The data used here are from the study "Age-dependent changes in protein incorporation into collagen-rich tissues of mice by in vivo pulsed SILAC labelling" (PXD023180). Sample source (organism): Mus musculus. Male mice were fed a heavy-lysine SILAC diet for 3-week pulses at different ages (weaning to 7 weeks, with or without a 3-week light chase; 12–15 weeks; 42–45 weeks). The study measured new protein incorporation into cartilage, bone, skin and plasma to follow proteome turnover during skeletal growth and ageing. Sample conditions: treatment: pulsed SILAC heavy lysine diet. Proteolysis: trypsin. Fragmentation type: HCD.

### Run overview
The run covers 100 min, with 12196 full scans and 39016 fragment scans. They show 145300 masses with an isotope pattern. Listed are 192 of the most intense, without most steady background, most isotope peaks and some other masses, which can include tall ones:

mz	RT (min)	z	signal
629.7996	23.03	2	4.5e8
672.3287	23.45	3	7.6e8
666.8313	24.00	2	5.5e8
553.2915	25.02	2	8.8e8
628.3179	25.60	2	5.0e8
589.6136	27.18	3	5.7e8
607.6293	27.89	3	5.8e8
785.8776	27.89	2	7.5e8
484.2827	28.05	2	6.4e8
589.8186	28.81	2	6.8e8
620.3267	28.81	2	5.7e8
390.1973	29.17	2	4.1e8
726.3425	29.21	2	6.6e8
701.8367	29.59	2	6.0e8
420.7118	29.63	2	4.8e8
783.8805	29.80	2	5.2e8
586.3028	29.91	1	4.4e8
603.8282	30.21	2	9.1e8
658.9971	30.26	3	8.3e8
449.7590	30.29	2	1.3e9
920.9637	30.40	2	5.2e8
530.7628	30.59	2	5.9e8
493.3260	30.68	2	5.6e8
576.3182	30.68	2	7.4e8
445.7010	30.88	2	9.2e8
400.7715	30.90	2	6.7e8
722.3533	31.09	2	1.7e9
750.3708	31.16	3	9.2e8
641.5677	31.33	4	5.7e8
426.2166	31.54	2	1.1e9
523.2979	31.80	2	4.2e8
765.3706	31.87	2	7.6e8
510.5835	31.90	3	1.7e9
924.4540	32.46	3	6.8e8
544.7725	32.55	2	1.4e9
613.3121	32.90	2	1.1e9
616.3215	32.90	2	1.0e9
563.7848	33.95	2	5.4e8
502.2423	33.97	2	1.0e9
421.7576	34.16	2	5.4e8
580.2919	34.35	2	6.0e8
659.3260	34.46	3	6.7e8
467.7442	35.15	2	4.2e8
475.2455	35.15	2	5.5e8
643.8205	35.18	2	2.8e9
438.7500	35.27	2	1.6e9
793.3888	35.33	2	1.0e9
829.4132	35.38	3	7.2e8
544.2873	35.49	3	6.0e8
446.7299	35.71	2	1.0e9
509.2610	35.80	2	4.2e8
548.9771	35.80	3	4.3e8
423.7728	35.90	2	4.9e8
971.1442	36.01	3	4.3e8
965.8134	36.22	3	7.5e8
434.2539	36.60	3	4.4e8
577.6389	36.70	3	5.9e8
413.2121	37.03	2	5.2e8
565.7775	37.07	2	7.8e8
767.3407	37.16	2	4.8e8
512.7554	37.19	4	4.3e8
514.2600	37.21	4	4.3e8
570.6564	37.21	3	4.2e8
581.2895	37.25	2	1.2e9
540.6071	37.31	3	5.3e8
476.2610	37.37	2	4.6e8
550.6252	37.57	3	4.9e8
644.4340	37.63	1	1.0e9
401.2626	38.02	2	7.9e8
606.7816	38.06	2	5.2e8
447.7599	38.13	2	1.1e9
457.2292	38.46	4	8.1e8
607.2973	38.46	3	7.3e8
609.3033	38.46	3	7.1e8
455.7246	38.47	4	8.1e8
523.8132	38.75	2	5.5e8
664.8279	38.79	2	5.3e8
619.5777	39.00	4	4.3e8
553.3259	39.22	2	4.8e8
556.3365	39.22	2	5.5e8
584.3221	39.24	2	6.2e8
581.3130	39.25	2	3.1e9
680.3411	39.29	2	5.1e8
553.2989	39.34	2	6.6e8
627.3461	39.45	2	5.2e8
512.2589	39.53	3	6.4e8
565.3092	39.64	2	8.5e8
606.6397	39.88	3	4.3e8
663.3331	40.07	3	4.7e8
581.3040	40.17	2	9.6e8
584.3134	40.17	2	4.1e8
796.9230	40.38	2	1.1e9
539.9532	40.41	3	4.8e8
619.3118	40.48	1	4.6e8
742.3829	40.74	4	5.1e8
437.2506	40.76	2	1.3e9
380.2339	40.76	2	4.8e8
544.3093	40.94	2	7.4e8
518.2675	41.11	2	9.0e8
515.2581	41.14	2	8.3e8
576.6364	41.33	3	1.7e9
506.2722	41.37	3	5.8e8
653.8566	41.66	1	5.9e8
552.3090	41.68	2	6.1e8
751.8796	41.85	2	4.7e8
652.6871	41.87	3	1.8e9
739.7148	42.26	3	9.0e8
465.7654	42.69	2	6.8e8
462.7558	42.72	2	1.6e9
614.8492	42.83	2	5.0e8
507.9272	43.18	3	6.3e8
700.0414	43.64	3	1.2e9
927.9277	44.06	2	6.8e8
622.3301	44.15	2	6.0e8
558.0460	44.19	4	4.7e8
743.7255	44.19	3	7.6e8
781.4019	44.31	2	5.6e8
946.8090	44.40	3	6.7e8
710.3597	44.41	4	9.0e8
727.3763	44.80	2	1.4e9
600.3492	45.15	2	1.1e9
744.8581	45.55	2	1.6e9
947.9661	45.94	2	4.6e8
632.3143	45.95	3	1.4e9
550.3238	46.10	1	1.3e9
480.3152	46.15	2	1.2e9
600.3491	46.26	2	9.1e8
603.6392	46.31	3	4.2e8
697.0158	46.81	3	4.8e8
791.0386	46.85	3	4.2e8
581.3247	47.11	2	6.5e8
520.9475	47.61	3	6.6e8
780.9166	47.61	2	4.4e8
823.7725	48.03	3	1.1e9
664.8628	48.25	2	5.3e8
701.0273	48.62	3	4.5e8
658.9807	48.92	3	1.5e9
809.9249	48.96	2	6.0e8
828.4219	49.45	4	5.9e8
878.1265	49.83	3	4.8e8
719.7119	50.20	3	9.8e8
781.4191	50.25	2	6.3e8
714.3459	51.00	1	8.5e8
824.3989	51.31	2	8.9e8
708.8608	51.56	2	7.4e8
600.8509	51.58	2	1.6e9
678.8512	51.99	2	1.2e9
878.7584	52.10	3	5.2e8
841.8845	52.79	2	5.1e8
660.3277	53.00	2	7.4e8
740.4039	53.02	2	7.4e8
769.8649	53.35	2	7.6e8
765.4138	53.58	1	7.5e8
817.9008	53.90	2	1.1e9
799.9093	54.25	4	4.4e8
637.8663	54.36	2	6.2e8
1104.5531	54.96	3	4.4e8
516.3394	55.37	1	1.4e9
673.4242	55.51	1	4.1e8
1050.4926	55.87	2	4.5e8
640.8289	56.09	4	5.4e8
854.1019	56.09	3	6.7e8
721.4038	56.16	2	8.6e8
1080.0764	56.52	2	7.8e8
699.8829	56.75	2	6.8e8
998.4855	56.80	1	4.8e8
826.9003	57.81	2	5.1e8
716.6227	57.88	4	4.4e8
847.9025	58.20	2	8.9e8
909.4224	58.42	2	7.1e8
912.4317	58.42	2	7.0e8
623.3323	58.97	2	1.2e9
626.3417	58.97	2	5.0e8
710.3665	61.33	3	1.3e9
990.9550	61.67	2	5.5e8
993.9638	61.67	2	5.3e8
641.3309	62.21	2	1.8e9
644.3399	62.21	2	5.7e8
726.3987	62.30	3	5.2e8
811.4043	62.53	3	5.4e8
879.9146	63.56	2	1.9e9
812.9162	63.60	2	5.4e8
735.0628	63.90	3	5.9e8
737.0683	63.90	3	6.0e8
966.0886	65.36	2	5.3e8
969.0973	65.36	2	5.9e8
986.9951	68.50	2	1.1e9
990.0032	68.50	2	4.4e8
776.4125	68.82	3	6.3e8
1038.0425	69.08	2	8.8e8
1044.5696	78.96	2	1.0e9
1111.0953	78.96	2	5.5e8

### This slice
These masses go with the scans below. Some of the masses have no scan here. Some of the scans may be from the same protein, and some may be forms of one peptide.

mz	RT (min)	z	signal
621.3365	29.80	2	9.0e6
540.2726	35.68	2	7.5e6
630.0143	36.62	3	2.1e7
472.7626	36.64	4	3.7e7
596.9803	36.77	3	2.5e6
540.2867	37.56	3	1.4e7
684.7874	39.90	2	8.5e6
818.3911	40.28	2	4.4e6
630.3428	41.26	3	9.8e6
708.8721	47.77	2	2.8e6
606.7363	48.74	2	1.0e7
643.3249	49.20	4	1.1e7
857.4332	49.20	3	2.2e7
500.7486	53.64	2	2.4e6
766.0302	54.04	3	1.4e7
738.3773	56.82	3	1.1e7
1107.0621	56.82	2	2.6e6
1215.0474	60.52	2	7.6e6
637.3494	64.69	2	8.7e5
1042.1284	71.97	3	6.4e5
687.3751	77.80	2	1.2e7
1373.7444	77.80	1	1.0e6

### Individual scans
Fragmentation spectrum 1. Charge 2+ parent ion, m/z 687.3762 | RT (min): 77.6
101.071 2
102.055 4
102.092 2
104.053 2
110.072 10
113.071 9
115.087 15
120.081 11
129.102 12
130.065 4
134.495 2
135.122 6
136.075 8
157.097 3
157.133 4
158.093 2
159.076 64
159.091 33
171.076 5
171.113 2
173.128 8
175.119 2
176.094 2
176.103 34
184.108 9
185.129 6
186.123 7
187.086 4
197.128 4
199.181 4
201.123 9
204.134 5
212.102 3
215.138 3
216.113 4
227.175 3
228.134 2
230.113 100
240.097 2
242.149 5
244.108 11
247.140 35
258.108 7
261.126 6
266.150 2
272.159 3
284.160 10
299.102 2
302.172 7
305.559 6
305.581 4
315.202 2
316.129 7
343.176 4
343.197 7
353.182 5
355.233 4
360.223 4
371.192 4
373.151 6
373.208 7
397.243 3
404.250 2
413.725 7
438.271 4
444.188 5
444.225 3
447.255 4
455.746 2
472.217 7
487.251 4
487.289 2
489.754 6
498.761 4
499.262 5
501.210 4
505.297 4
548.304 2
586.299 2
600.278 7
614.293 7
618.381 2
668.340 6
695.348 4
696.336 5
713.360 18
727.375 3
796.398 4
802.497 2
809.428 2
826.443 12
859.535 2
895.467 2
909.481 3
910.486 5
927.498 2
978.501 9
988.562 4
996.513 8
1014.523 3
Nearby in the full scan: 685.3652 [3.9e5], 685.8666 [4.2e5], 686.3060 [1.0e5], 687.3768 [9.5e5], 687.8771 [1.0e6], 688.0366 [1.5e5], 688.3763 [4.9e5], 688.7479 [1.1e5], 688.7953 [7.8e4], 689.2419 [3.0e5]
Ion assignments: 176.10 = y1 | 247.14 = y2 | 360.22 = y3 | 447.26 = y4 | 548.30 = y5 | 157.10 = b2 | 343.18 = b3 | 472.22 = b4 | 600.28 = b5 | 713.36 = b6 | 826.44 = b7 | 927.50 = b8 | 1014.52 = b9 | 158.09 = y1-H2O | 159.08 = y1-NH3 | 230.11 = y2-NH3 | 343.20 = y3-NH3 | 695.35 = b6-H2O | 696.34 = b6-NH3 | 909.48 = b8-H2O | 996.51 = b9-H2O | 129.10 = a2 | 444.23 = a4 | 157.13 = int. IA-CO | 173.13 = int. SI-CO | 185.13 = int. IA | 197.13 = int. LT-H2O | 199.18 = int. LL-CO | 201.12 = int. SI | 215.14 = int. LT | 216.11 = int. GW-CO | 227.18 = int. LL | 240.10 = int. EQ-H2O | 242.15 = int. QL | 244.11 = int. GW | 258.11 = int. EQ | 272.16 = int. SIA | 284.16 = int. LTS-H2O | 302.17 = int. LTS | 316.13 = int. WE | 353.18 = int. EQL-H2O | 355.23 = int. QLL | 371.19 = int. EQL | 373.15 = int. GWE | 373.21 = int. TSIA | 444.19 = int. WEQ | 501.21 = int. GWEQ | 101.07 = imm Q | 102.06 = imm E | 159.09 = imm W
Sequences that fit:
* VGWEQLLTSIAR(+0.98)	high, 90%
From: Alpha-actinin-3 (Actn3, O88990)

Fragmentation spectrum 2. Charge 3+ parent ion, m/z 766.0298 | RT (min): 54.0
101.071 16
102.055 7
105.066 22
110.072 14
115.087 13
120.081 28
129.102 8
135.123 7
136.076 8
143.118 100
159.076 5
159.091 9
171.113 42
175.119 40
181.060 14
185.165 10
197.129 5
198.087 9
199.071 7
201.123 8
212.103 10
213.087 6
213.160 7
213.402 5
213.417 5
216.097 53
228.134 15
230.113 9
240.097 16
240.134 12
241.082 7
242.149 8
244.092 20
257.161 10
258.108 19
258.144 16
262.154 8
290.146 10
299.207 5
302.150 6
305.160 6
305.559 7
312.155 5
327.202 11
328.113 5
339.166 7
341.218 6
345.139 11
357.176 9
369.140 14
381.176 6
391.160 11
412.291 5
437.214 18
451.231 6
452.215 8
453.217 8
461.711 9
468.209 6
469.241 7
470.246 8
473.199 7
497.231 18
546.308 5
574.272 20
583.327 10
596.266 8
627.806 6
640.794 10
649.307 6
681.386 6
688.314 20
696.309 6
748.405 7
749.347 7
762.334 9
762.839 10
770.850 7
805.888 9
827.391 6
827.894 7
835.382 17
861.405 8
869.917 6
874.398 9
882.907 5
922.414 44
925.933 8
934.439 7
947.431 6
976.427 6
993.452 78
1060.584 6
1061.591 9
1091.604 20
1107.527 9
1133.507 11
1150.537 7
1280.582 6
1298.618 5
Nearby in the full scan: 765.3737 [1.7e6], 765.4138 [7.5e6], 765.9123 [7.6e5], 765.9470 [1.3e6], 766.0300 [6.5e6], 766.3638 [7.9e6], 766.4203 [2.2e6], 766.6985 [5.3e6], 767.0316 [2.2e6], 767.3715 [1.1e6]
Ion assignments: 175.12 = y1 | 290.15 = y2 | 437.21 = y3 | 574.27 = y4 | 688.31 = y5 | 835.38 = y6 | 922.41 = y7 | 461.71 = y7^2+ | 993.45 = y8 | 497.23 = y8^2+ | 1150.54 = y9 | 649.31 = y10^2+ | 770.85 = y12^2+ | 827.39 = y13^2+ | 171.11 = b2 | 258.14 = b3 | 976.43 = y8-NH3 | 1133.51 = y9-NH3 | 1280.58 = y10-NH3 | 640.79 = y10-NH3^2+ | 762.33 = y12-NH3^2+ | 882.91 = y14-NH3^2+ | 947.43 = y15-NH3^2+ | 240.13 = b3-H2O | 143.12 = a2 | 159.08 = int. AS | 198.09 = int. SQ-H2O | 201.12 = int. LS | 216.10 = int. SQ | 228.13 = int. LN | 230.11 = int. QE-CO | 240.10 = int. QE-H2O | 242.15 = int. QL | 244.09 = int. NE | 258.11 = int. QE | 305.16 = int. FR(+0.98) | 339.17 = int. LNE-H2O | 345.14 = int. SQE | 357.18 = int. LNE | 391.16 = int. NEF | 473.20 = int. SQEQ | 101.07 = imm Q | 102.06 = imm E | 110.07 = imm H | 120.08 = imm F | 762.84 = y12-NH3^2+ 13C | 827.89 = y13^2+ 13C
Sequences that fit:
* GLSQEQLNEFR(+0.98)ASFNHFDR	high, 90%
From: Alpha-actinin-3 (Actn3, O88990)

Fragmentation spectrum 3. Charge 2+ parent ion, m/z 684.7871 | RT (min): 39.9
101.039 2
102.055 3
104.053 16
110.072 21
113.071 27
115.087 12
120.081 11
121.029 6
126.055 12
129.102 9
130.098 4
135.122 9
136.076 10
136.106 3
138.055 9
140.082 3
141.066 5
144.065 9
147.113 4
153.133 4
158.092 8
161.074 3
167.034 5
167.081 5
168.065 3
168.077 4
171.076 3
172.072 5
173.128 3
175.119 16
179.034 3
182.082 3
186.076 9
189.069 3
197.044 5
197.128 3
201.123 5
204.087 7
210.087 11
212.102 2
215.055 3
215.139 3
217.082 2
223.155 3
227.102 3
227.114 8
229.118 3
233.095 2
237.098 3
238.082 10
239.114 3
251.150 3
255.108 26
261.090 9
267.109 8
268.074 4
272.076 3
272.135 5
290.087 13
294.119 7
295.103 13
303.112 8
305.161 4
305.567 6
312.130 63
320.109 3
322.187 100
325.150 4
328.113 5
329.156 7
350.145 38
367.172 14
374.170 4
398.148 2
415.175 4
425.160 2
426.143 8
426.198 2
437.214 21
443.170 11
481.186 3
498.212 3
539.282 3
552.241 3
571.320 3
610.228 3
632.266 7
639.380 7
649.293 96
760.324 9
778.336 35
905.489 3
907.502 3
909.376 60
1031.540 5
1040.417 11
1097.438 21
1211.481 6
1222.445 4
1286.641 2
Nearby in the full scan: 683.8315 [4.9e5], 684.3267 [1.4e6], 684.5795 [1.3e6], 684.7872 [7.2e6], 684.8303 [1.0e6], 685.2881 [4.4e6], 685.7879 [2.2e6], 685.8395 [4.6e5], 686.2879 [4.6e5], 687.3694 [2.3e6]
Ion assignments: 175.12 = y1 | 322.19 = y2 | 437.21 = y3 | 552.24 = y4 | 649.29 = y5 | 325.15 = y5^2+ | 778.34 = y6 | 909.38 = y7 | 1040.42 = y8 | 1097.44 = y9 | 1211.48 = y10 | 272.14 = b2 | 329.16 = b3 | 158.09 = y1-NH3 | 305.16 = y2-NH3 | 632.27 = y5-NH3 | 760.32 = y6-H2O | 255.11 = b2-NH3 | 312.13 = b3-NH3 | 443.17 = b4-NH3 | 130.10 = a1 | 161.07 = int. GM-CO | 172.07 = int. NG | 189.07 = int. GM | 227.10 = int. EP | 233.10 = int. ME-CO | 261.09 = int. ME | 303.11 = int. NGM | 320.11 = int. GMM | 328.11 = int. PDD | 102.06 = imm E | 104.05 = imm M | 120.08 = imm F
Sequences that fit:
* R(+0.98)NGMMEPDDFR	high, 90%
From: Alpha-actinin-3 (Actn3, O88990)

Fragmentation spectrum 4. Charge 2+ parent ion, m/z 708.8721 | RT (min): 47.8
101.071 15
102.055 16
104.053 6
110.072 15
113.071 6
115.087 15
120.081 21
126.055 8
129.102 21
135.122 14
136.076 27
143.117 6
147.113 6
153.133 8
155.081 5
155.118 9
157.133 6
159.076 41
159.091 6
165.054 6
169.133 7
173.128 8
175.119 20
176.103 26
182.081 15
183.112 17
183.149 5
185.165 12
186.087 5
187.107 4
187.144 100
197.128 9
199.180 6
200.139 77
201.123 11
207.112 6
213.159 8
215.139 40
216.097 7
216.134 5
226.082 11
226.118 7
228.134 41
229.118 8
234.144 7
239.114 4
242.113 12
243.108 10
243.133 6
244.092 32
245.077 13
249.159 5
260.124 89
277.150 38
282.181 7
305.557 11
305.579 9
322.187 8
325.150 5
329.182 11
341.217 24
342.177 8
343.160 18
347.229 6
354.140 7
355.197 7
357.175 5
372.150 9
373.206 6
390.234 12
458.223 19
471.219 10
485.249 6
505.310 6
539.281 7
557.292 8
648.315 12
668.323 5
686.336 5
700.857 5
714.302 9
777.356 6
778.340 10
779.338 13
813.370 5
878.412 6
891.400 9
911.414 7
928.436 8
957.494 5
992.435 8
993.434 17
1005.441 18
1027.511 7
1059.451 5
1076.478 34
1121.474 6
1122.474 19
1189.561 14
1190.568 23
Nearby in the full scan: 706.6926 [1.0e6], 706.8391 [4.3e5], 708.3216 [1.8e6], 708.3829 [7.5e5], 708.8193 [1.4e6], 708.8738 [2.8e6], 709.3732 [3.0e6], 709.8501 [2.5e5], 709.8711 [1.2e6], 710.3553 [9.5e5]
Ion assignments: 176.10 = y1 | 277.15 = y2 | 390.23 = y3 | 215.14 = b2 | 329.18 = b3 | 458.22 = b4 | 557.29 = b5 | 686.34 = b6 | 928.44 = b8 | 1027.51 = b9 | 159.08 = y1-NH3 | 260.12 = y2-NH3 | 373.21 = y3-NH3 | 197.13 = b2-H2O | 539.28 = b5-H2O | 668.32 = b6-H2O | 911.41 = b8-NH3 | 187.14 = a2 | 325.15 = int. NEV-H2O | 341.22 = int. QVL | 342.18 = int. NQV | 343.16 = int. NEV | 354.14 = int. ENQ-H2O | 357.18 = int. INE | 372.15 = int. ENQ | 471.22 = int. VENQ | 101.07 = imm Q | 102.06 = imm E
Sequences that fit:
* TINEVENQVLTR(+0.98)	high, 90%
From: Alpha-actinin-3 (Actn3, O88990)

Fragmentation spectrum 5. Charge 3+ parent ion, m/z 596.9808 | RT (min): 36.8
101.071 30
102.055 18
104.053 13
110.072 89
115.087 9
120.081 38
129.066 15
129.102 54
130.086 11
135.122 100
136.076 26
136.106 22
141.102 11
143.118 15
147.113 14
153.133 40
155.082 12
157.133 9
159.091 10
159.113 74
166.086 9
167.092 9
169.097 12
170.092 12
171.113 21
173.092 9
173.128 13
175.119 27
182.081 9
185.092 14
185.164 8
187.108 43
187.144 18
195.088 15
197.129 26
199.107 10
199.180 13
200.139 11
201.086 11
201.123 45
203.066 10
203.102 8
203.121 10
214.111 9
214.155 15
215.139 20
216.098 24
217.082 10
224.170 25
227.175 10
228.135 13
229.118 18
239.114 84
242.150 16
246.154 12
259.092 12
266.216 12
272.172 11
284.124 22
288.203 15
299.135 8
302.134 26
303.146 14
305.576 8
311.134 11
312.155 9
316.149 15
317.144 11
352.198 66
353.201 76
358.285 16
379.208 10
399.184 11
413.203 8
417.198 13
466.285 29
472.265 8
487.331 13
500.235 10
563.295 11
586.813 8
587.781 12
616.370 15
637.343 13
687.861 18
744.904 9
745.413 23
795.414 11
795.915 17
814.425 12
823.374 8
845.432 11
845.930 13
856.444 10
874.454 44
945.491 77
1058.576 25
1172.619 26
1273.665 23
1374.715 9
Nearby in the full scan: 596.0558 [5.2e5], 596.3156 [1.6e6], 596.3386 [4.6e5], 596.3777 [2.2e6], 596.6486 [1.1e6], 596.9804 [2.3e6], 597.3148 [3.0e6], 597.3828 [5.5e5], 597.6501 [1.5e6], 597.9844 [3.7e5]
Ion assignments: 153.13 = y1 | 224.17 = y2 | 358.29 = y3 | 487.33 = y4 | 616.37 = y5 | 745.41 = y6 | 874.45 = y7 | 945.49 = y8 | 1058.58 = y9 | 1172.62 = y10 | 586.81 = y10^2+ | 1273.67 = y11 | 637.34 = y11^2+ | 1374.72 = y12 | 687.86 = y12^2+ | 845.43 = y15^2+ | 187.11 = b2 | 302.13 = b3 | 135.12 = y1-H2O | 136.11 = y1-NH3 | 856.44 = y7-H2O | 169.10 = b2-H2O | 284.12 = b3-H2O | 159.11 = a2 | 299.14 = int. TTN-H2O | 316.15 = int. SDL | 317.14 = int. TTN | 417.20 = int. SDLT | 102.06 = imm E | 845.93 = y15^2+ 13C
Sequences that fit:
* VSDLTTNLAEEEEK(+6.02)AK(+6.02)	very high, 99%
From: Myosin-11 (Myh11, O08638)

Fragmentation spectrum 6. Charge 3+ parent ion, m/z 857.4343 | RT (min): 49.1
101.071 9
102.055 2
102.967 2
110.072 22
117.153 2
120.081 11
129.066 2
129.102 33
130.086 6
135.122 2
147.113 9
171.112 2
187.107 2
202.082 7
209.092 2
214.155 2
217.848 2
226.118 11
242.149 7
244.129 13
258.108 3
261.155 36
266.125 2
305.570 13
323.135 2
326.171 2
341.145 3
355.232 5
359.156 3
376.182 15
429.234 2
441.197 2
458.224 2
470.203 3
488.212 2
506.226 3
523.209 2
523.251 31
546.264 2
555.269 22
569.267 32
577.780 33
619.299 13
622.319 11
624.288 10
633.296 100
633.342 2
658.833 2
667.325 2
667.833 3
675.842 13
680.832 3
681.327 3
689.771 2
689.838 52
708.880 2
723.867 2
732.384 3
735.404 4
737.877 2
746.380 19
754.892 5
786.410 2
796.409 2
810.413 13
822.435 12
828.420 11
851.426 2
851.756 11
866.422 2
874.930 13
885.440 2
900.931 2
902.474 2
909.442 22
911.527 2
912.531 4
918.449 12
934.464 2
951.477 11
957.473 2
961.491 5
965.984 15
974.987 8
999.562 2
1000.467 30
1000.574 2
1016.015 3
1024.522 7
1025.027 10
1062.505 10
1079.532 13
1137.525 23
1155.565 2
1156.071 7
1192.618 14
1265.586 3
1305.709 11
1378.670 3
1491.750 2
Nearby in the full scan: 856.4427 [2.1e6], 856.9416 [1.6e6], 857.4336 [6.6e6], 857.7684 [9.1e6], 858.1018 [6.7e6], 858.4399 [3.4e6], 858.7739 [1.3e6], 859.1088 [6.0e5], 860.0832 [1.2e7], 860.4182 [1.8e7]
Ion assignments: 147.11 = y1 | 261.16 = y2 | 376.18 = y3 | 523.25 = y4 | 622.32 = y5 | 735.40 = y6 | 822.44 = y7 | 951.48 = y8 | 1079.53 = y9 | 1192.62 = y10 | 1305.71 = y11 | 202.08 = b2 | 828.42 = b7 | 885.44 = b8 | 1000.47 = b9 | 1137.53 = b10 | 569.27 = b10^2+ | 1265.59 = b11 | 633.30 = b11^2+ | 1378.67 = b12 | 689.84 = b12^2+ | 1491.75 = b13 | 746.38 = b13^2+ | 810.41 = b14^2+ | 874.93 = b15^2+ | 918.45 = b16^2+ | 974.99 = b17^2+ | 1024.52 = b18^2+ | 1155.57 = b20^2+ | 129.10 = y1-H2O | 130.09 = y1-NH3 | 244.13 = y2-NH3 | 359.16 = y3-NH3 | 506.23 = y4-NH3 | 1062.51 = y9-NH3 | 624.29 = b11-H2O^2+ | 680.83 = b12-H2O^2+ | 681.33 = b12-NH3^2+ | 866.42 = b15-NH3^2+ | 909.44 = b16-H2O^2+ | 965.98 = b17-H2O^2+ | 1016.02 = b18-NH3^2+ | 851.43 = precursor-H2O^3+ | 851.76 = precursor-NH3^3+ | 214.16 = int. QL-CO | 242.15 = int. QL | 258.11 = int. QE | 266.13 = int. HQ | 355.23 = int. QLL | 429.23 = int. ESLV | 458.22 = int. LQES | 101.07 = imm Q | 102.06 = imm E | 110.07 = imm H | 120.08 = imm F | 1025.03 = b18^2+ 13C
Sequences that fit:
* SNIDRLEGDHQLLQESLVFDNK	very high, 99%
From: Alpha-actinin-3 (Actn3, O88990)

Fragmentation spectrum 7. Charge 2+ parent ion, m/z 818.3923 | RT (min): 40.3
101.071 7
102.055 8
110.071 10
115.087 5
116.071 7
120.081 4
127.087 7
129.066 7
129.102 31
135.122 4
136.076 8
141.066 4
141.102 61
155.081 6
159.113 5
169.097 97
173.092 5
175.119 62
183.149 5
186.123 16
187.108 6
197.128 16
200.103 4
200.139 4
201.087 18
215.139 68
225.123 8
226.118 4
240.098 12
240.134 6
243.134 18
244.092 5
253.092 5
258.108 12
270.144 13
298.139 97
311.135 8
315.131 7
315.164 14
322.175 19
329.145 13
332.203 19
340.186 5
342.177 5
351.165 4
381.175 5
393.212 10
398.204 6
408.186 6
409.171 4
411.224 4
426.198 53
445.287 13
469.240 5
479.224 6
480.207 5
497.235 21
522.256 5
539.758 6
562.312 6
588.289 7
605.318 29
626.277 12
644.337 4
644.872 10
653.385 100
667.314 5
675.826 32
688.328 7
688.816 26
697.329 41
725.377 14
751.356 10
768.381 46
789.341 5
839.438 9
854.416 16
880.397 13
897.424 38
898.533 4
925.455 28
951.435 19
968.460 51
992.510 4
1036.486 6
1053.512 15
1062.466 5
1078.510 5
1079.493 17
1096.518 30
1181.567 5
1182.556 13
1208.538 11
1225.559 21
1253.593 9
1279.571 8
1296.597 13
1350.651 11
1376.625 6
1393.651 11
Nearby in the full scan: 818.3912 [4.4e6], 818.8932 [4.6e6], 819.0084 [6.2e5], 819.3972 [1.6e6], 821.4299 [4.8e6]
Ion assignments: 175.12 = y1 | 332.20 = y2 | 445.29 = y3 | 605.32 = y4 | 768.38 = y5 | 897.42 = y6 | 968.46 = y7 | 1096.52 = y8 | 1225.56 = y9 | 1296.60 = y10 | 1393.65 = y11 | 697.33 = y11^2+ | 243.13 = b2 | 340.19 = b3 | 411.22 = b4 | 588.29 = y4-NH3 | 751.36 = y5-NH3 | 880.40 = y6-NH3 | 951.44 = y7-NH3 | 1078.51 = y8-H2O | 1079.49 = y8-NH3 | 539.76 = y8-H2O^2+ | 1208.54 = y9-NH3 | 1279.57 = y10-NH3 | 1376.63 = y11-NH3 | 688.33 = y11-H2O^2+ | 688.82 = y11-NH3^2+ | 225.12 = b2-H2O | 322.18 = b3-H2O | 393.21 = b4-H2O | 522.26 = b5-H2O | 102.06 = a1 | 215.14 = a2 | 141.10 = int. PA-CO | 169.10 = int. PA | 173.09 = int. AE-CO | 200.10 = int. QA | 201.09 = int. AE | 240.10 = int. EQ-H2O | 258.11 = int. EQ | 298.14 = int. PAE | 311.14 = int. AEQ-H2O | 329.15 = int. AEQ | 426.20 = int. PAEQ | 497.24 = int. PAEQA | 626.28 = int. PAEQAE | 101.07 = imm Q | 136.08 = imm Y
Sequences that fit:
* ELPAEQAEYC(+57.02)IR(+0.98)R	high, 90%
From: Alpha-actinin-3 (Actn3, O88990)

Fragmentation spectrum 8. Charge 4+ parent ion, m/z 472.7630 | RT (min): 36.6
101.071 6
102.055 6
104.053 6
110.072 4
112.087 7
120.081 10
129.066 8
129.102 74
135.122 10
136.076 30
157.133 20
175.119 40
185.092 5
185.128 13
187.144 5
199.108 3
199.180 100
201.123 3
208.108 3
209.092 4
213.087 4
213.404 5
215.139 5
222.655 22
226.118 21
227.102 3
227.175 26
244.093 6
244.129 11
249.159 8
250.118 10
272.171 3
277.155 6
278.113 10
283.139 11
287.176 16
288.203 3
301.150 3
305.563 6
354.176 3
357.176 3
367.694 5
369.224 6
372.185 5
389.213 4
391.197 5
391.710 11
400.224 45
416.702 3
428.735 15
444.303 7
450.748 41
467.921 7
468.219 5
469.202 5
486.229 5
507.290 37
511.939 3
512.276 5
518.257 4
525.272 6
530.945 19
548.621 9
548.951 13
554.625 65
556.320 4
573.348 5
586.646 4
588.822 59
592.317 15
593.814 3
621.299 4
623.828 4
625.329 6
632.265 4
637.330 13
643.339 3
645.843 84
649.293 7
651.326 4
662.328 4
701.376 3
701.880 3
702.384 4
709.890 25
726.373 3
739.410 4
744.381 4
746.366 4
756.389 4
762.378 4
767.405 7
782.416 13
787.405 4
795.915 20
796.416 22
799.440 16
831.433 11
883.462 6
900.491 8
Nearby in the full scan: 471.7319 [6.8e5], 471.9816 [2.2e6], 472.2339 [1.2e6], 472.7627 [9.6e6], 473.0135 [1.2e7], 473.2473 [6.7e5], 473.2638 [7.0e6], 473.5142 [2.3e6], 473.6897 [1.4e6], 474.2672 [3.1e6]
Ion assignments: 175.12 = y1 | 444.30 = y3 | 222.66 = y3^2+ | 573.35 = y4 | 287.18 = y4^2+ | 702.38 = y5 | 799.44 = y6 | 400.22 = y6^2+ | 900.49 = y7 | 450.75 = y7^2+ | 507.29 = y8^2+ | 588.82 = y9^2+ | 645.84 = y10^2+ | 709.89 = y11^2+ | 767.41 = y12^2+ | 511.94 = y12^3+ | 795.92 = y13^2+ | 530.95 = y13^3+ | 831.43 = y14^2+ | 554.63 = y14^3+ | 592.32 = y15^3+ | 227.18 = b2 | 556.32 = y4-NH3 | 782.42 = y6-NH3 | 391.71 = y6-NH3^2+ | 883.46 = y7-NH3 | 637.33 = y10-NH3^2+ | 701.38 = y11-NH3^2+ | 787.41 = y13-NH3^2+ | 199.18 = a2 | 101.07 = int. AG-CO | 129.07 = int. AG | 157.13 = int. LA-CO | 185.13 = int. LA | 187.14 = int. IT-CO | 199.11 = int. TP | 209.09 = int. PE-H2O | 215.14 = int. IT | 227.10 = int. PE | 244.09 = int. AGD | 244.13 = int. DK | 249.16 = int. YI-CO | 250.12 = int. NY-CO | 277.16 = int. YI | 278.11 = int. NY | 301.15 = int. GDK | 357.18 = int. LAGD | 372.19 = int. AGDK | 391.20 = int. NYI | 625.33 = int. PEELR | 102.06 = imm E | 112.09 = imm R-NH3 | 136.08 = imm Y | 512.28 = y12^3+ 13C | 701.88 = y11-NH3^2+ 13C | 796.42 = y13^2+ 13C
Sequences that fit:
* ILAGDKNYITPEELRR	very high, 99%
From: Alpha-actinin-3 (Actn3, O88990)

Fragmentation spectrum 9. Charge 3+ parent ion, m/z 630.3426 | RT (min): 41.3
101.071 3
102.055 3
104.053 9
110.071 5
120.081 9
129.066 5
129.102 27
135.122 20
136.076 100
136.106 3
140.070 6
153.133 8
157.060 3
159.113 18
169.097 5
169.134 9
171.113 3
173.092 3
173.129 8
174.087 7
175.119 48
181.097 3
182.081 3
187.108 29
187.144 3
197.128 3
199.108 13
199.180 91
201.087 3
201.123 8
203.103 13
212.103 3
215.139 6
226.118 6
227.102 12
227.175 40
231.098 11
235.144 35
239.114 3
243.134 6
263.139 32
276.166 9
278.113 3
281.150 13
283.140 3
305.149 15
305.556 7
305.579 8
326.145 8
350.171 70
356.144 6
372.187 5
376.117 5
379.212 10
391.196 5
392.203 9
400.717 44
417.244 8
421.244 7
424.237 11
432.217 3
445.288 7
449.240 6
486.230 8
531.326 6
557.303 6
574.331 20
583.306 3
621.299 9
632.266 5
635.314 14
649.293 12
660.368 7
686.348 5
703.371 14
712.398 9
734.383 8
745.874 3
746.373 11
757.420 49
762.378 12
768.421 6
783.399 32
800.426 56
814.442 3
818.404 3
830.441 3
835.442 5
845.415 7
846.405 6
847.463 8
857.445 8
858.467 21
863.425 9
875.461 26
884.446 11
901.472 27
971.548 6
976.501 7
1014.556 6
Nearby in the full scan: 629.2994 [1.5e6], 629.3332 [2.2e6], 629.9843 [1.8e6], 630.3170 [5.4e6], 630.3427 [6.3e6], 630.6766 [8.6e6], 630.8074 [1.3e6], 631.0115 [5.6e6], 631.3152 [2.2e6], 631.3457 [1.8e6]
Against scan 8, the neutral mass is about 0.98 Da heavier. The peaks in common include scan 8's b2 and y1. Shifted by that mass, divided by the ion's charge: scan 8's y3 to 445.29, y4 to 574.33, y5 to 703.37, y6 to 800.43, y6^2+ to 400.72.
Ion assignments: 175.12 = y1 | 445.29 = y3 | 574.33 = y4 | 703.37 = y5 | 800.43 = y6 | 400.72 = y6^2+ | 901.47 = y7 | 1014.56 = y8 | 227.18 = b2 | 712.40 = b7 | 875.46 = b8 | 557.30 = y4-NH3 | 686.35 = y5-NH3 | 783.40 = y6-NH3 | 392.20 = y6-NH3^2+ | 884.45 = y7-NH3 | 857.45 = b8-H2O | 199.18 = a2 | 847.46 = a8 | 101.07 = int. AG-CO | 129.07 = int. AG | 171.11 = int. TP-CO | 181.10 = int. TP-H2O | 187.14 = int. IT-CO | 197.13 = int. IT-H2O | 199.11 = int. TP | 215.14 = int. IT | 227.10 = int. PE | 243.13 = int. EL | 278.11 = int. NY | 356.14 = int. PEE | 372.19 = int. AGDK | 391.20 = int. NYI | 102.06 = imm E | 136.08 = imm Y
Sequences that fit:
* ILAGDKNYITPEELR(+0.98)R	high, 90%
From: Alpha-actinin-3 (Actn3, O88990)

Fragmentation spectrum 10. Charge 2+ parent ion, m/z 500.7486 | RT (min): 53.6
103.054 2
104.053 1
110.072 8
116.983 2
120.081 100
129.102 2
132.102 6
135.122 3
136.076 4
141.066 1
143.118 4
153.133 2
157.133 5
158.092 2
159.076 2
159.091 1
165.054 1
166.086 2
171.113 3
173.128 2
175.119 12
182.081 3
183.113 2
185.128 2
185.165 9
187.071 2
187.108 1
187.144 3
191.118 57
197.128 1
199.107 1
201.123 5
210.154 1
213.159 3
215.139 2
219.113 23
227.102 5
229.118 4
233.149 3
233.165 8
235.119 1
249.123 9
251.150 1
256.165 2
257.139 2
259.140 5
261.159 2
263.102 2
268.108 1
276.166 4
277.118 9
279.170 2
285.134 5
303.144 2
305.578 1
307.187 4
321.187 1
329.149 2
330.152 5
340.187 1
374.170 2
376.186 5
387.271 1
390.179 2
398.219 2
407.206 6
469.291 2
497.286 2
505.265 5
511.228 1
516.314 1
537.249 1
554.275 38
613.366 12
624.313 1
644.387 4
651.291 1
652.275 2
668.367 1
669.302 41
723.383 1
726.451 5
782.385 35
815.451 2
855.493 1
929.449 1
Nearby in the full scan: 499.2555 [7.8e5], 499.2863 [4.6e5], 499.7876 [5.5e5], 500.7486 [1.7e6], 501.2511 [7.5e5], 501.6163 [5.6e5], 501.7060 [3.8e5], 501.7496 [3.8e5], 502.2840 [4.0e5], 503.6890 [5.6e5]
Ion assignments: 175.12 = y1 | 276.17 = y2 | 407.21 = y3 | 554.28 = y4 | 669.30 = y5 | 782.39 = y6 | 929.45 = y7 | 219.11 = b2 | 158.09 = y1-NH3 | 259.14 = y2-NH3 | 390.18 = y3-NH3 | 537.25 = y4-NH3 | 651.29 = y5-H2O | 652.28 = y5-NH3 | 191.12 = a2 | 201.12 = int. ID-CO | 229.12 = int. ID | 233.17 = int. FI-CO | 261.16 = int. FI | 263.10 = int. DF | 376.19 = int. FID | 104.05 = imm M | 120.08 = imm F
Sequences that fit:
* AFIDFMTR	very high, 99%
From: Alpha-actinin-3 (Actn3, O88990)

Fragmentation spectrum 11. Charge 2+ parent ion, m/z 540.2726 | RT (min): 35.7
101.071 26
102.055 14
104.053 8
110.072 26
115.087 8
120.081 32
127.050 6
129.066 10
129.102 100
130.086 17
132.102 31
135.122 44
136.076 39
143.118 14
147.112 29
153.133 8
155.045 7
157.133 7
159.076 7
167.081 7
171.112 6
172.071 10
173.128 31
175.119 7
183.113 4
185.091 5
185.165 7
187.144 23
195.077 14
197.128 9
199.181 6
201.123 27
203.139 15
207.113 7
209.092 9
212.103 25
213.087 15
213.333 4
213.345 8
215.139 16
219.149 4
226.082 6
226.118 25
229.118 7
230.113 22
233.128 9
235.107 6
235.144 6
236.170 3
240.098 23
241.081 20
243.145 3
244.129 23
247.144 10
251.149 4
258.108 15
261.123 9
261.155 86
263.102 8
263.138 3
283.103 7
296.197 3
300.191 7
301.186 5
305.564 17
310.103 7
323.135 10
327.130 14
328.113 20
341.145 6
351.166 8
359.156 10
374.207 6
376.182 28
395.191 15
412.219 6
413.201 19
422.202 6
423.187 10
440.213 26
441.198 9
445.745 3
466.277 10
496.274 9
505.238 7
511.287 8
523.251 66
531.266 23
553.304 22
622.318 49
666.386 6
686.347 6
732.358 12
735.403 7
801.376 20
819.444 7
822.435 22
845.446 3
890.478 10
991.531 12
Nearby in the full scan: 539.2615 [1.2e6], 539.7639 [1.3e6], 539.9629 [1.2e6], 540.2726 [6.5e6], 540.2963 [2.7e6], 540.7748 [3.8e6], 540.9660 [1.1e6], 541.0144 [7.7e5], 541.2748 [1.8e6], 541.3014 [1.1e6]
Compared with scan 6, the neutral mass is about 1490.75 Da lighter. Recurring here: scan 6's y1, y2, y3, y4, y5, y6 and y7.
Ion assignments: 147.11 = y1 | 261.16 = y2 | 376.18 = y3 | 523.25 = y4 | 622.32 = y5 | 735.40 = y6 | 822.44 = y7 | 258.11 = b2 | 129.10 = y1-H2O | 130.09 = y1-NH3 | 243.15 = y2-H2O | 244.13 = y2-NH3 | 359.16 = y3-NH3 | 505.24 = y4-H2O | 240.10 = b2-H2O | 241.08 = b2-NH3 | 327.13 = b3-H2O | 328.11 = b3-NH3 | 440.21 = b4-H2O | 441.20 = b4-NH3 | 686.35 = b6-H2O | 801.38 = b7-H2O | 101.07 = a1 | 230.11 = a2 | 531.27 = precursor-H2O^2+ | 300.19 = int. SLV | 102.06 = imm E | 120.08 = imm F
Sequences that fit:
* QESLVFDNK	very high, 99%
From: Alpha-actinin-3 (Actn3, O88990)

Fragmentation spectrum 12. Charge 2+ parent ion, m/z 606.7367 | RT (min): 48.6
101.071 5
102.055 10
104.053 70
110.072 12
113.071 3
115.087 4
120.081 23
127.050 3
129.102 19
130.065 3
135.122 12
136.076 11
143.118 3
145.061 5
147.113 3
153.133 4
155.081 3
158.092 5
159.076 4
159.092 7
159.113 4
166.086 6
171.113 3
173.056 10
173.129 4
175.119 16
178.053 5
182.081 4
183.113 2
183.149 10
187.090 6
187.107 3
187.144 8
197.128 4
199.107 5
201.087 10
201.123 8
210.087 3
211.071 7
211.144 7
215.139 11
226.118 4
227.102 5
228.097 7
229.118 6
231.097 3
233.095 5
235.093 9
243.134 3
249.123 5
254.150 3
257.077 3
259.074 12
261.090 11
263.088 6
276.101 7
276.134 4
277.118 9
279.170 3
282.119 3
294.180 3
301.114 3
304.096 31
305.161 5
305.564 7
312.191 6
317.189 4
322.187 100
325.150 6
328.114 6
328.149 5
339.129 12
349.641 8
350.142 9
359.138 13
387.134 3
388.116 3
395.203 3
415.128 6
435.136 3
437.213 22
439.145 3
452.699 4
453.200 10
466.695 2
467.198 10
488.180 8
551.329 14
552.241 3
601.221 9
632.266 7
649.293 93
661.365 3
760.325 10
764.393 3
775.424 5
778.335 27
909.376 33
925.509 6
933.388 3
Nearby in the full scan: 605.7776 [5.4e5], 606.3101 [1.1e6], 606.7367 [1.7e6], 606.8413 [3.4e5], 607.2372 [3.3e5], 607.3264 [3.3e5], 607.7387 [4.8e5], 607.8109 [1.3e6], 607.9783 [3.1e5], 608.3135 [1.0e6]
Compared with scan 3, the neutral mass is about 156.10 Da lighter. The peaks in common include scan 3's y1, y2, y3, y4, y5, y5^2+, y6 and y7. Shifted by that mass: that scan's b3 to 173.06 (b2 here).
Ion assignments: 175.12 = y1 | 322.19 = y2 | 437.21 = y3 | 552.24 = y4 | 649.29 = y5 | 325.15 = y5^2+ | 778.34 = y6 | 909.38 = y7 | 173.06 = b2 | 304.10 = b3 | 435.14 = b4 | 158.09 = y1-NH3 | 305.16 = y2-NH3 | 632.27 = y5-NH3 | 760.33 = y6-H2O | 145.06 = a2 | 276.10 = a3 | 199.11 = int. EP-CO | 227.10 = int. EP | 233.10 = int. ME-CO | 235.09 = int. MM-CO | 261.09 = int. ME | 263.09 = int. MM | 328.11 = int. PDD | 102.06 = imm E | 104.05 = imm M | 120.08 = imm F
Sequences that fit:
* N(+0.98)GMMEPDDFR	very high, 98%
From: Alpha-actinin-3 (Actn3, O88990)

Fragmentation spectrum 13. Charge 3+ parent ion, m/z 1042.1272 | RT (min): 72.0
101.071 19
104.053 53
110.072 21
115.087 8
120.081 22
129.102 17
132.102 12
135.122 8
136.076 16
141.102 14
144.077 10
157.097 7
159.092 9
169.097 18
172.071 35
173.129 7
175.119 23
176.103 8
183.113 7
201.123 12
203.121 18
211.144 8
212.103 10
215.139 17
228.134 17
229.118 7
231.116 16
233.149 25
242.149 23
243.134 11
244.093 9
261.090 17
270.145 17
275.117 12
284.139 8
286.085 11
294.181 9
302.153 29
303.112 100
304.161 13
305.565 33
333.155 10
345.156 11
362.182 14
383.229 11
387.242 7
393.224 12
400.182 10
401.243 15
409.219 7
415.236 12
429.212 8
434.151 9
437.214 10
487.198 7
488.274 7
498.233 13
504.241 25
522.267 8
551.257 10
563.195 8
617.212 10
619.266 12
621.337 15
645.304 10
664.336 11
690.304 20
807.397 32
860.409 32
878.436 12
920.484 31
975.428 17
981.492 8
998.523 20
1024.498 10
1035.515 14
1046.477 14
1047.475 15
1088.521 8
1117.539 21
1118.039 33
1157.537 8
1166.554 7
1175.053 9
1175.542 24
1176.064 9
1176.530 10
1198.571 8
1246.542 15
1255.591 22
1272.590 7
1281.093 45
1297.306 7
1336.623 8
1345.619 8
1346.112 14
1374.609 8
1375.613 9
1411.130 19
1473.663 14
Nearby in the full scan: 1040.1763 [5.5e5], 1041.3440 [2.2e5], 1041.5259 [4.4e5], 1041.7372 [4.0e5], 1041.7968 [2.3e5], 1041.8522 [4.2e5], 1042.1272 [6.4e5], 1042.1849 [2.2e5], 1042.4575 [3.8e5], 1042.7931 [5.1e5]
Ion assignments: 175.12 = y1 | 393.22 = y3 | 522.27 = y4 | 621.34 = y5 | 807.40 = y7 | 920.48 = y8 | 1035.52 = y9 | 1198.57 = y10 | 1255.59 = y11 | 1473.66 = y13 | 1117.54 = y19^2+ | 1175.05 = y20^2+ | 1281.09 = y22^2+ | 1345.62 = y23^2+ | 1411.13 = y24^2+ | 172.07 = b2 | 303.11 = b3 | 434.15 = b4 | 563.20 = b5 | 1272.59 = y22-NH3^2+ | 286.09 = b3-NH3 | 144.08 = a2 | 275.12 = a3 | 345.16 = int. AC(+57.02)L | 104.05 = imm M | 120.08 = imm F | 136.08 = imm Y | 1118.04 = y19^2+ 13C | 1346.11 = y23^2+ 13C
Sequences that fit:
* NGMMEPDDFRAC(+57.02)LISMGYDLGEVEFAR isolated at M+1	very high, 99%
From: Alpha-actinin-3 (Actn3, O88990)

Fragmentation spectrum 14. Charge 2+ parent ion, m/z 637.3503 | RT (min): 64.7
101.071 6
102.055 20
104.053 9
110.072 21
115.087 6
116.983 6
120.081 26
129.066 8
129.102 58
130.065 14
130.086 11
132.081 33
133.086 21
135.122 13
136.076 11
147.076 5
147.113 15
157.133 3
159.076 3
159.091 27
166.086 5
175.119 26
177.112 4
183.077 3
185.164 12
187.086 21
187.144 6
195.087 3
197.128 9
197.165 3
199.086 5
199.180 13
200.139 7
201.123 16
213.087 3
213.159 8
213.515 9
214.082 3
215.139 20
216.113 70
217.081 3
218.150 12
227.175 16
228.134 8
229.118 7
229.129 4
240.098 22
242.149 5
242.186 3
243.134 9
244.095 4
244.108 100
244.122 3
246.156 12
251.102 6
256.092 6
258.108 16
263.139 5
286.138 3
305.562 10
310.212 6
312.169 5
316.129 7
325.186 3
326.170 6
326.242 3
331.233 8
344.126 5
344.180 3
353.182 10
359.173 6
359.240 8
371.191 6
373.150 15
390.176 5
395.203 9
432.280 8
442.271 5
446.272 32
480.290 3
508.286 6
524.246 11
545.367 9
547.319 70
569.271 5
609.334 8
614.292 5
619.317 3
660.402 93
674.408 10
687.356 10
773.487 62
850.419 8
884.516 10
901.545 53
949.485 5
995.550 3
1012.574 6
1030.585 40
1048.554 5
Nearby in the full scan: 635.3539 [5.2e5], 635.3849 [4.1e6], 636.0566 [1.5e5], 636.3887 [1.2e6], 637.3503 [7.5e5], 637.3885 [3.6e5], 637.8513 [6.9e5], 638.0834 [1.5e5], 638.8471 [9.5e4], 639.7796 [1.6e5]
Ion assignments: 175.12 = y1 | 246.16 = y2 | 359.24 = y3 | 446.27 = y4 | 547.32 = y5 | 660.40 = y6 | 773.49 = y7 | 901.55 = y8 | 1030.59 = y9 | 244.11 = b2 | 373.15 = b3 | 614.29 = b5 | 229.13 = y2-NH3 | 884.52 = y8-NH3 | 442.27 = y8-H2O^2+ | 1012.57 = y9-H2O | 216.11 = a2 | 187.14 = int. LT-CO | 197.13 = int. LT-H2O | 199.18 = int. LL-CO | 201.12 = int. SI | 215.14 = int. LT | 227.18 = int. LL | 240.10 = int. EQ-H2O | 242.15 = int. QL | 258.11 = int. EQ | 316.13 = int. WE | 353.18 = int. EQL-H2O | 371.19 = int. EQL | 101.07 = imm Q | 102.06 = imm E | 159.09 = imm W
Sequences that fit:
* GWEQLLTSIAR	very high, 99%
From: Alpha-actinin-3 (Actn3, O88990)

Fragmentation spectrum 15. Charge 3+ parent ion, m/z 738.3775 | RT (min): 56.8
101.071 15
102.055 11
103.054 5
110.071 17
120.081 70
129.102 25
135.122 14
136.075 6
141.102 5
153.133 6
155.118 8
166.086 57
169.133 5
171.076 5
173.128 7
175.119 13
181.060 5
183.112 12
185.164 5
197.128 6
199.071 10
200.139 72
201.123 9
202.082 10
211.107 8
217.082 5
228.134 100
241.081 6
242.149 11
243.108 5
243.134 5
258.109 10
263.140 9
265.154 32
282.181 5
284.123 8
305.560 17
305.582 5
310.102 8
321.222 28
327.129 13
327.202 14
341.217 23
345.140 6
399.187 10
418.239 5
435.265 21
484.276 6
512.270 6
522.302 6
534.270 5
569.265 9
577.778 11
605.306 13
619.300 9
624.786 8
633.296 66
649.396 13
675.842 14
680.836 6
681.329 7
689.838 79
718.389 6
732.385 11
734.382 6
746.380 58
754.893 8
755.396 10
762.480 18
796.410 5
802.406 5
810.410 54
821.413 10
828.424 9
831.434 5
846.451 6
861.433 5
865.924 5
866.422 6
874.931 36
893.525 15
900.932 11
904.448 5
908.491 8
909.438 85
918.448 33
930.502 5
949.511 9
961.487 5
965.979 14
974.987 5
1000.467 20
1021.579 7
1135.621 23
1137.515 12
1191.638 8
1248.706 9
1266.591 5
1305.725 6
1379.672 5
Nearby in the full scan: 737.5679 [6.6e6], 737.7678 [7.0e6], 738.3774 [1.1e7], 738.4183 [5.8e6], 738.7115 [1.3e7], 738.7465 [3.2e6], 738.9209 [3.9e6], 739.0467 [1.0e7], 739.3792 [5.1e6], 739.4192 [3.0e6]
Against scan 6, this peptide measures about 357.17 Da lighter. Shared peaks include that scan's b10^2+, b11^2+, b12^2+, b13^2+, b14^2+, b15^2+, b16^2+ and b17^2+. Moved by the same mass: that scan's y4 to 166.09 (y1 here), y5 to 265.15 (y2 here).
Ion assignments: 166.09 = y1 | 265.15 = y2 | 202.08 = b2 | 828.42 = b7 | 1000.47 = b9 | 569.27 = b10^2+ | 633.30 = b11^2+ | 689.84 = b12^2+ | 746.38 = b13^2+ | 810.41 = b14^2+ | 874.93 = b15^2+ | 918.45 = b16^2+ | 974.99 = b17^2+ | 624.79 = b11-NH3^2+ | 680.84 = b12-H2O^2+ | 681.33 = b12-NH3^2+ | 865.92 = b15-H2O^2+ | 866.42 = b15-NH3^2+ | 909.44 = b16-H2O^2+ | 965.98 = b17-H2O^2+ | 173.13 = int. SL-CO | 183.11 = int. SL-H2O | 199.07 = int. ES-H2O | 200.14 = int. NI-CO | 201.12 = int. SL | 217.08 = int. ES | 228.13 = int. NI | 242.15 = int. QL | 243.13 = int. LE | 258.11 = int. QE | 327.13 = int. QES-H2O | 345.14 = int. QES | 484.28 = int. LLQE | 101.07 = imm Q | 102.06 = imm E | 110.07 = imm H | 120.08 = imm F
Sequences that fit:
* SNIDRLEGDHQLLQESLVF	very high, 99%
From: Alpha-actinin-3 (Actn3, O88990)

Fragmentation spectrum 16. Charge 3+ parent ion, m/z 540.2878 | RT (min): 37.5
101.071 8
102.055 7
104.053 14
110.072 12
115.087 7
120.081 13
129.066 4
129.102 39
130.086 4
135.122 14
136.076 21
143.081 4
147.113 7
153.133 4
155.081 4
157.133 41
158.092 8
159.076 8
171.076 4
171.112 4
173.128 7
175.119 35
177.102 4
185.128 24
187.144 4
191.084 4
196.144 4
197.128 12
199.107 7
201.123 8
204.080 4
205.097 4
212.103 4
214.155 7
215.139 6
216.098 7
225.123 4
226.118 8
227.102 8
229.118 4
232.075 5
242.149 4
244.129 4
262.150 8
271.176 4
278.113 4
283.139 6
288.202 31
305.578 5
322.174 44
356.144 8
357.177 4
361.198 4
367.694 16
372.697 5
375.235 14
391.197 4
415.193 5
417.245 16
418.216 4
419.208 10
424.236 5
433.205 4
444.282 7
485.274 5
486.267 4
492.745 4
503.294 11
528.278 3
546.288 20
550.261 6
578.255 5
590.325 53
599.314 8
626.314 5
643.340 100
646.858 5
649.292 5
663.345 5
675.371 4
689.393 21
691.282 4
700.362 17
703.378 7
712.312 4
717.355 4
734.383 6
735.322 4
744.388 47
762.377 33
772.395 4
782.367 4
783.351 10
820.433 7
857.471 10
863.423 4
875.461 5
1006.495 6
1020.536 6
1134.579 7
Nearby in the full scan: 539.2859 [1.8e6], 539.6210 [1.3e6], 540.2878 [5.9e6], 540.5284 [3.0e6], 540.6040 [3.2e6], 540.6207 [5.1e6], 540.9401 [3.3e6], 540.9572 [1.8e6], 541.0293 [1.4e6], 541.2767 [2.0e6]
Ion assignments: 175.12 = y1 | 288.20 = y2 | 417.25 = y3 | 546.29 = y4 | 643.34 = y5 | 322.17 = y5^2+ | 744.39 = y6 | 372.70 = y6^2+ | 857.47 = y7 | 1020.54 = y8 | 1134.58 = y9 | 185.13 = b2 | 242.15 = b3 | 357.18 = b4 | 485.27 = b5 | 599.31 = b6 | 762.38 = b7 | 875.46 = b8 | 158.09 = y1-NH3 | 271.18 = y2-NH3 | 528.28 = y4-H2O | 626.31 = y5-NH3 | 157.13 = a2 | 214.16 = a3 | 734.38 = a7 | 101.07 = int. AG-CO | 129.07 = int. AG | 171.11 = int. TP-CO | 187.14 = int. IT-CO | 197.13 = int. IT-H2O | 199.11 = int. TP | 215.14 = int. IT | 227.10 = int. PE | 244.13 = int. DK | 278.11 = int. NY | 356.14 = int. PEE | 391.20 = int. NYI | 415.19 = int. GDKN | 102.06 = imm E | 136.08 = imm Y
Sequences that fit:
* LAGDKNYITPEELR	very high, 99%
From: Alpha-actinin-3 (Actn3, O88990)

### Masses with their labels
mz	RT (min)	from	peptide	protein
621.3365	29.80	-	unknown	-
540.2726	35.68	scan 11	QESLVFDNK	Actn3
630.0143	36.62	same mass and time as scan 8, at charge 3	ILAGDKNYITPEELRR	Actn3
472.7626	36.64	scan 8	ILAGDKNYITPEELRR	Actn3
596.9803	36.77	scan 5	VSDLTTNLAEEEEK(+6.02)AK(+6.02)	Myh11
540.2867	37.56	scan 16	LAGDKNYITPEELR	Actn3
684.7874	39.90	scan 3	R(+0.98)NGMMEPDDFR	Actn3
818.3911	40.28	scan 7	ELPAEQAEYC(+57.02)IR(+0.98)R	Actn3
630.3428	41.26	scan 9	ILAGDKNYITPEELR(+0.98)R	Actn3
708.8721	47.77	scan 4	TINEVENQVLTR(+0.98)	Actn3
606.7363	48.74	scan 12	N(+0.98)GMMEPDDFR	Actn3
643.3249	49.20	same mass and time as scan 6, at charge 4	SNIDRLEGDHQLLQESLVFDNK	Actn3
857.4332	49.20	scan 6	SNIDRLEGDHQLLQESLVFDNK	Actn3
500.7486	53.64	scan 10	AFIDFMTR	Actn3
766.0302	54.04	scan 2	GLSQEQLNEFR(+0.98)ASFNHFDR	Actn3
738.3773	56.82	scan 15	SNIDRLEGDHQLLQESLVF	Actn3
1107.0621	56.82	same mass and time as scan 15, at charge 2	SNIDRLEGDHQLLQESLVF	Actn3
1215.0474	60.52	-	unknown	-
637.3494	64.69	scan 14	GWEQLLTSIAR	Actn3
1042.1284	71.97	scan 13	NGMMEPDDFRAC(+57.02)LISMGYDLGEVEFAR isolated at M+1	Actn3
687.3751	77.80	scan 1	VGWEQLLTSIAR(+0.98)	Actn3
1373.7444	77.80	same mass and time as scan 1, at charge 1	VGWEQLLTSIAR(+0.98)	Actn3

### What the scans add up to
- Scans 1, 2, 3, 4, 6, 7, 8, 9, 10, 11, 12, 13, 14, 15 and 16: 14 peptides of Alpha-actinin-3 (Actn3, O88990). These scans cover residues 696-717, 728-751, 755-773, 775-802, 819-826 and 843-871 of its 900 residues.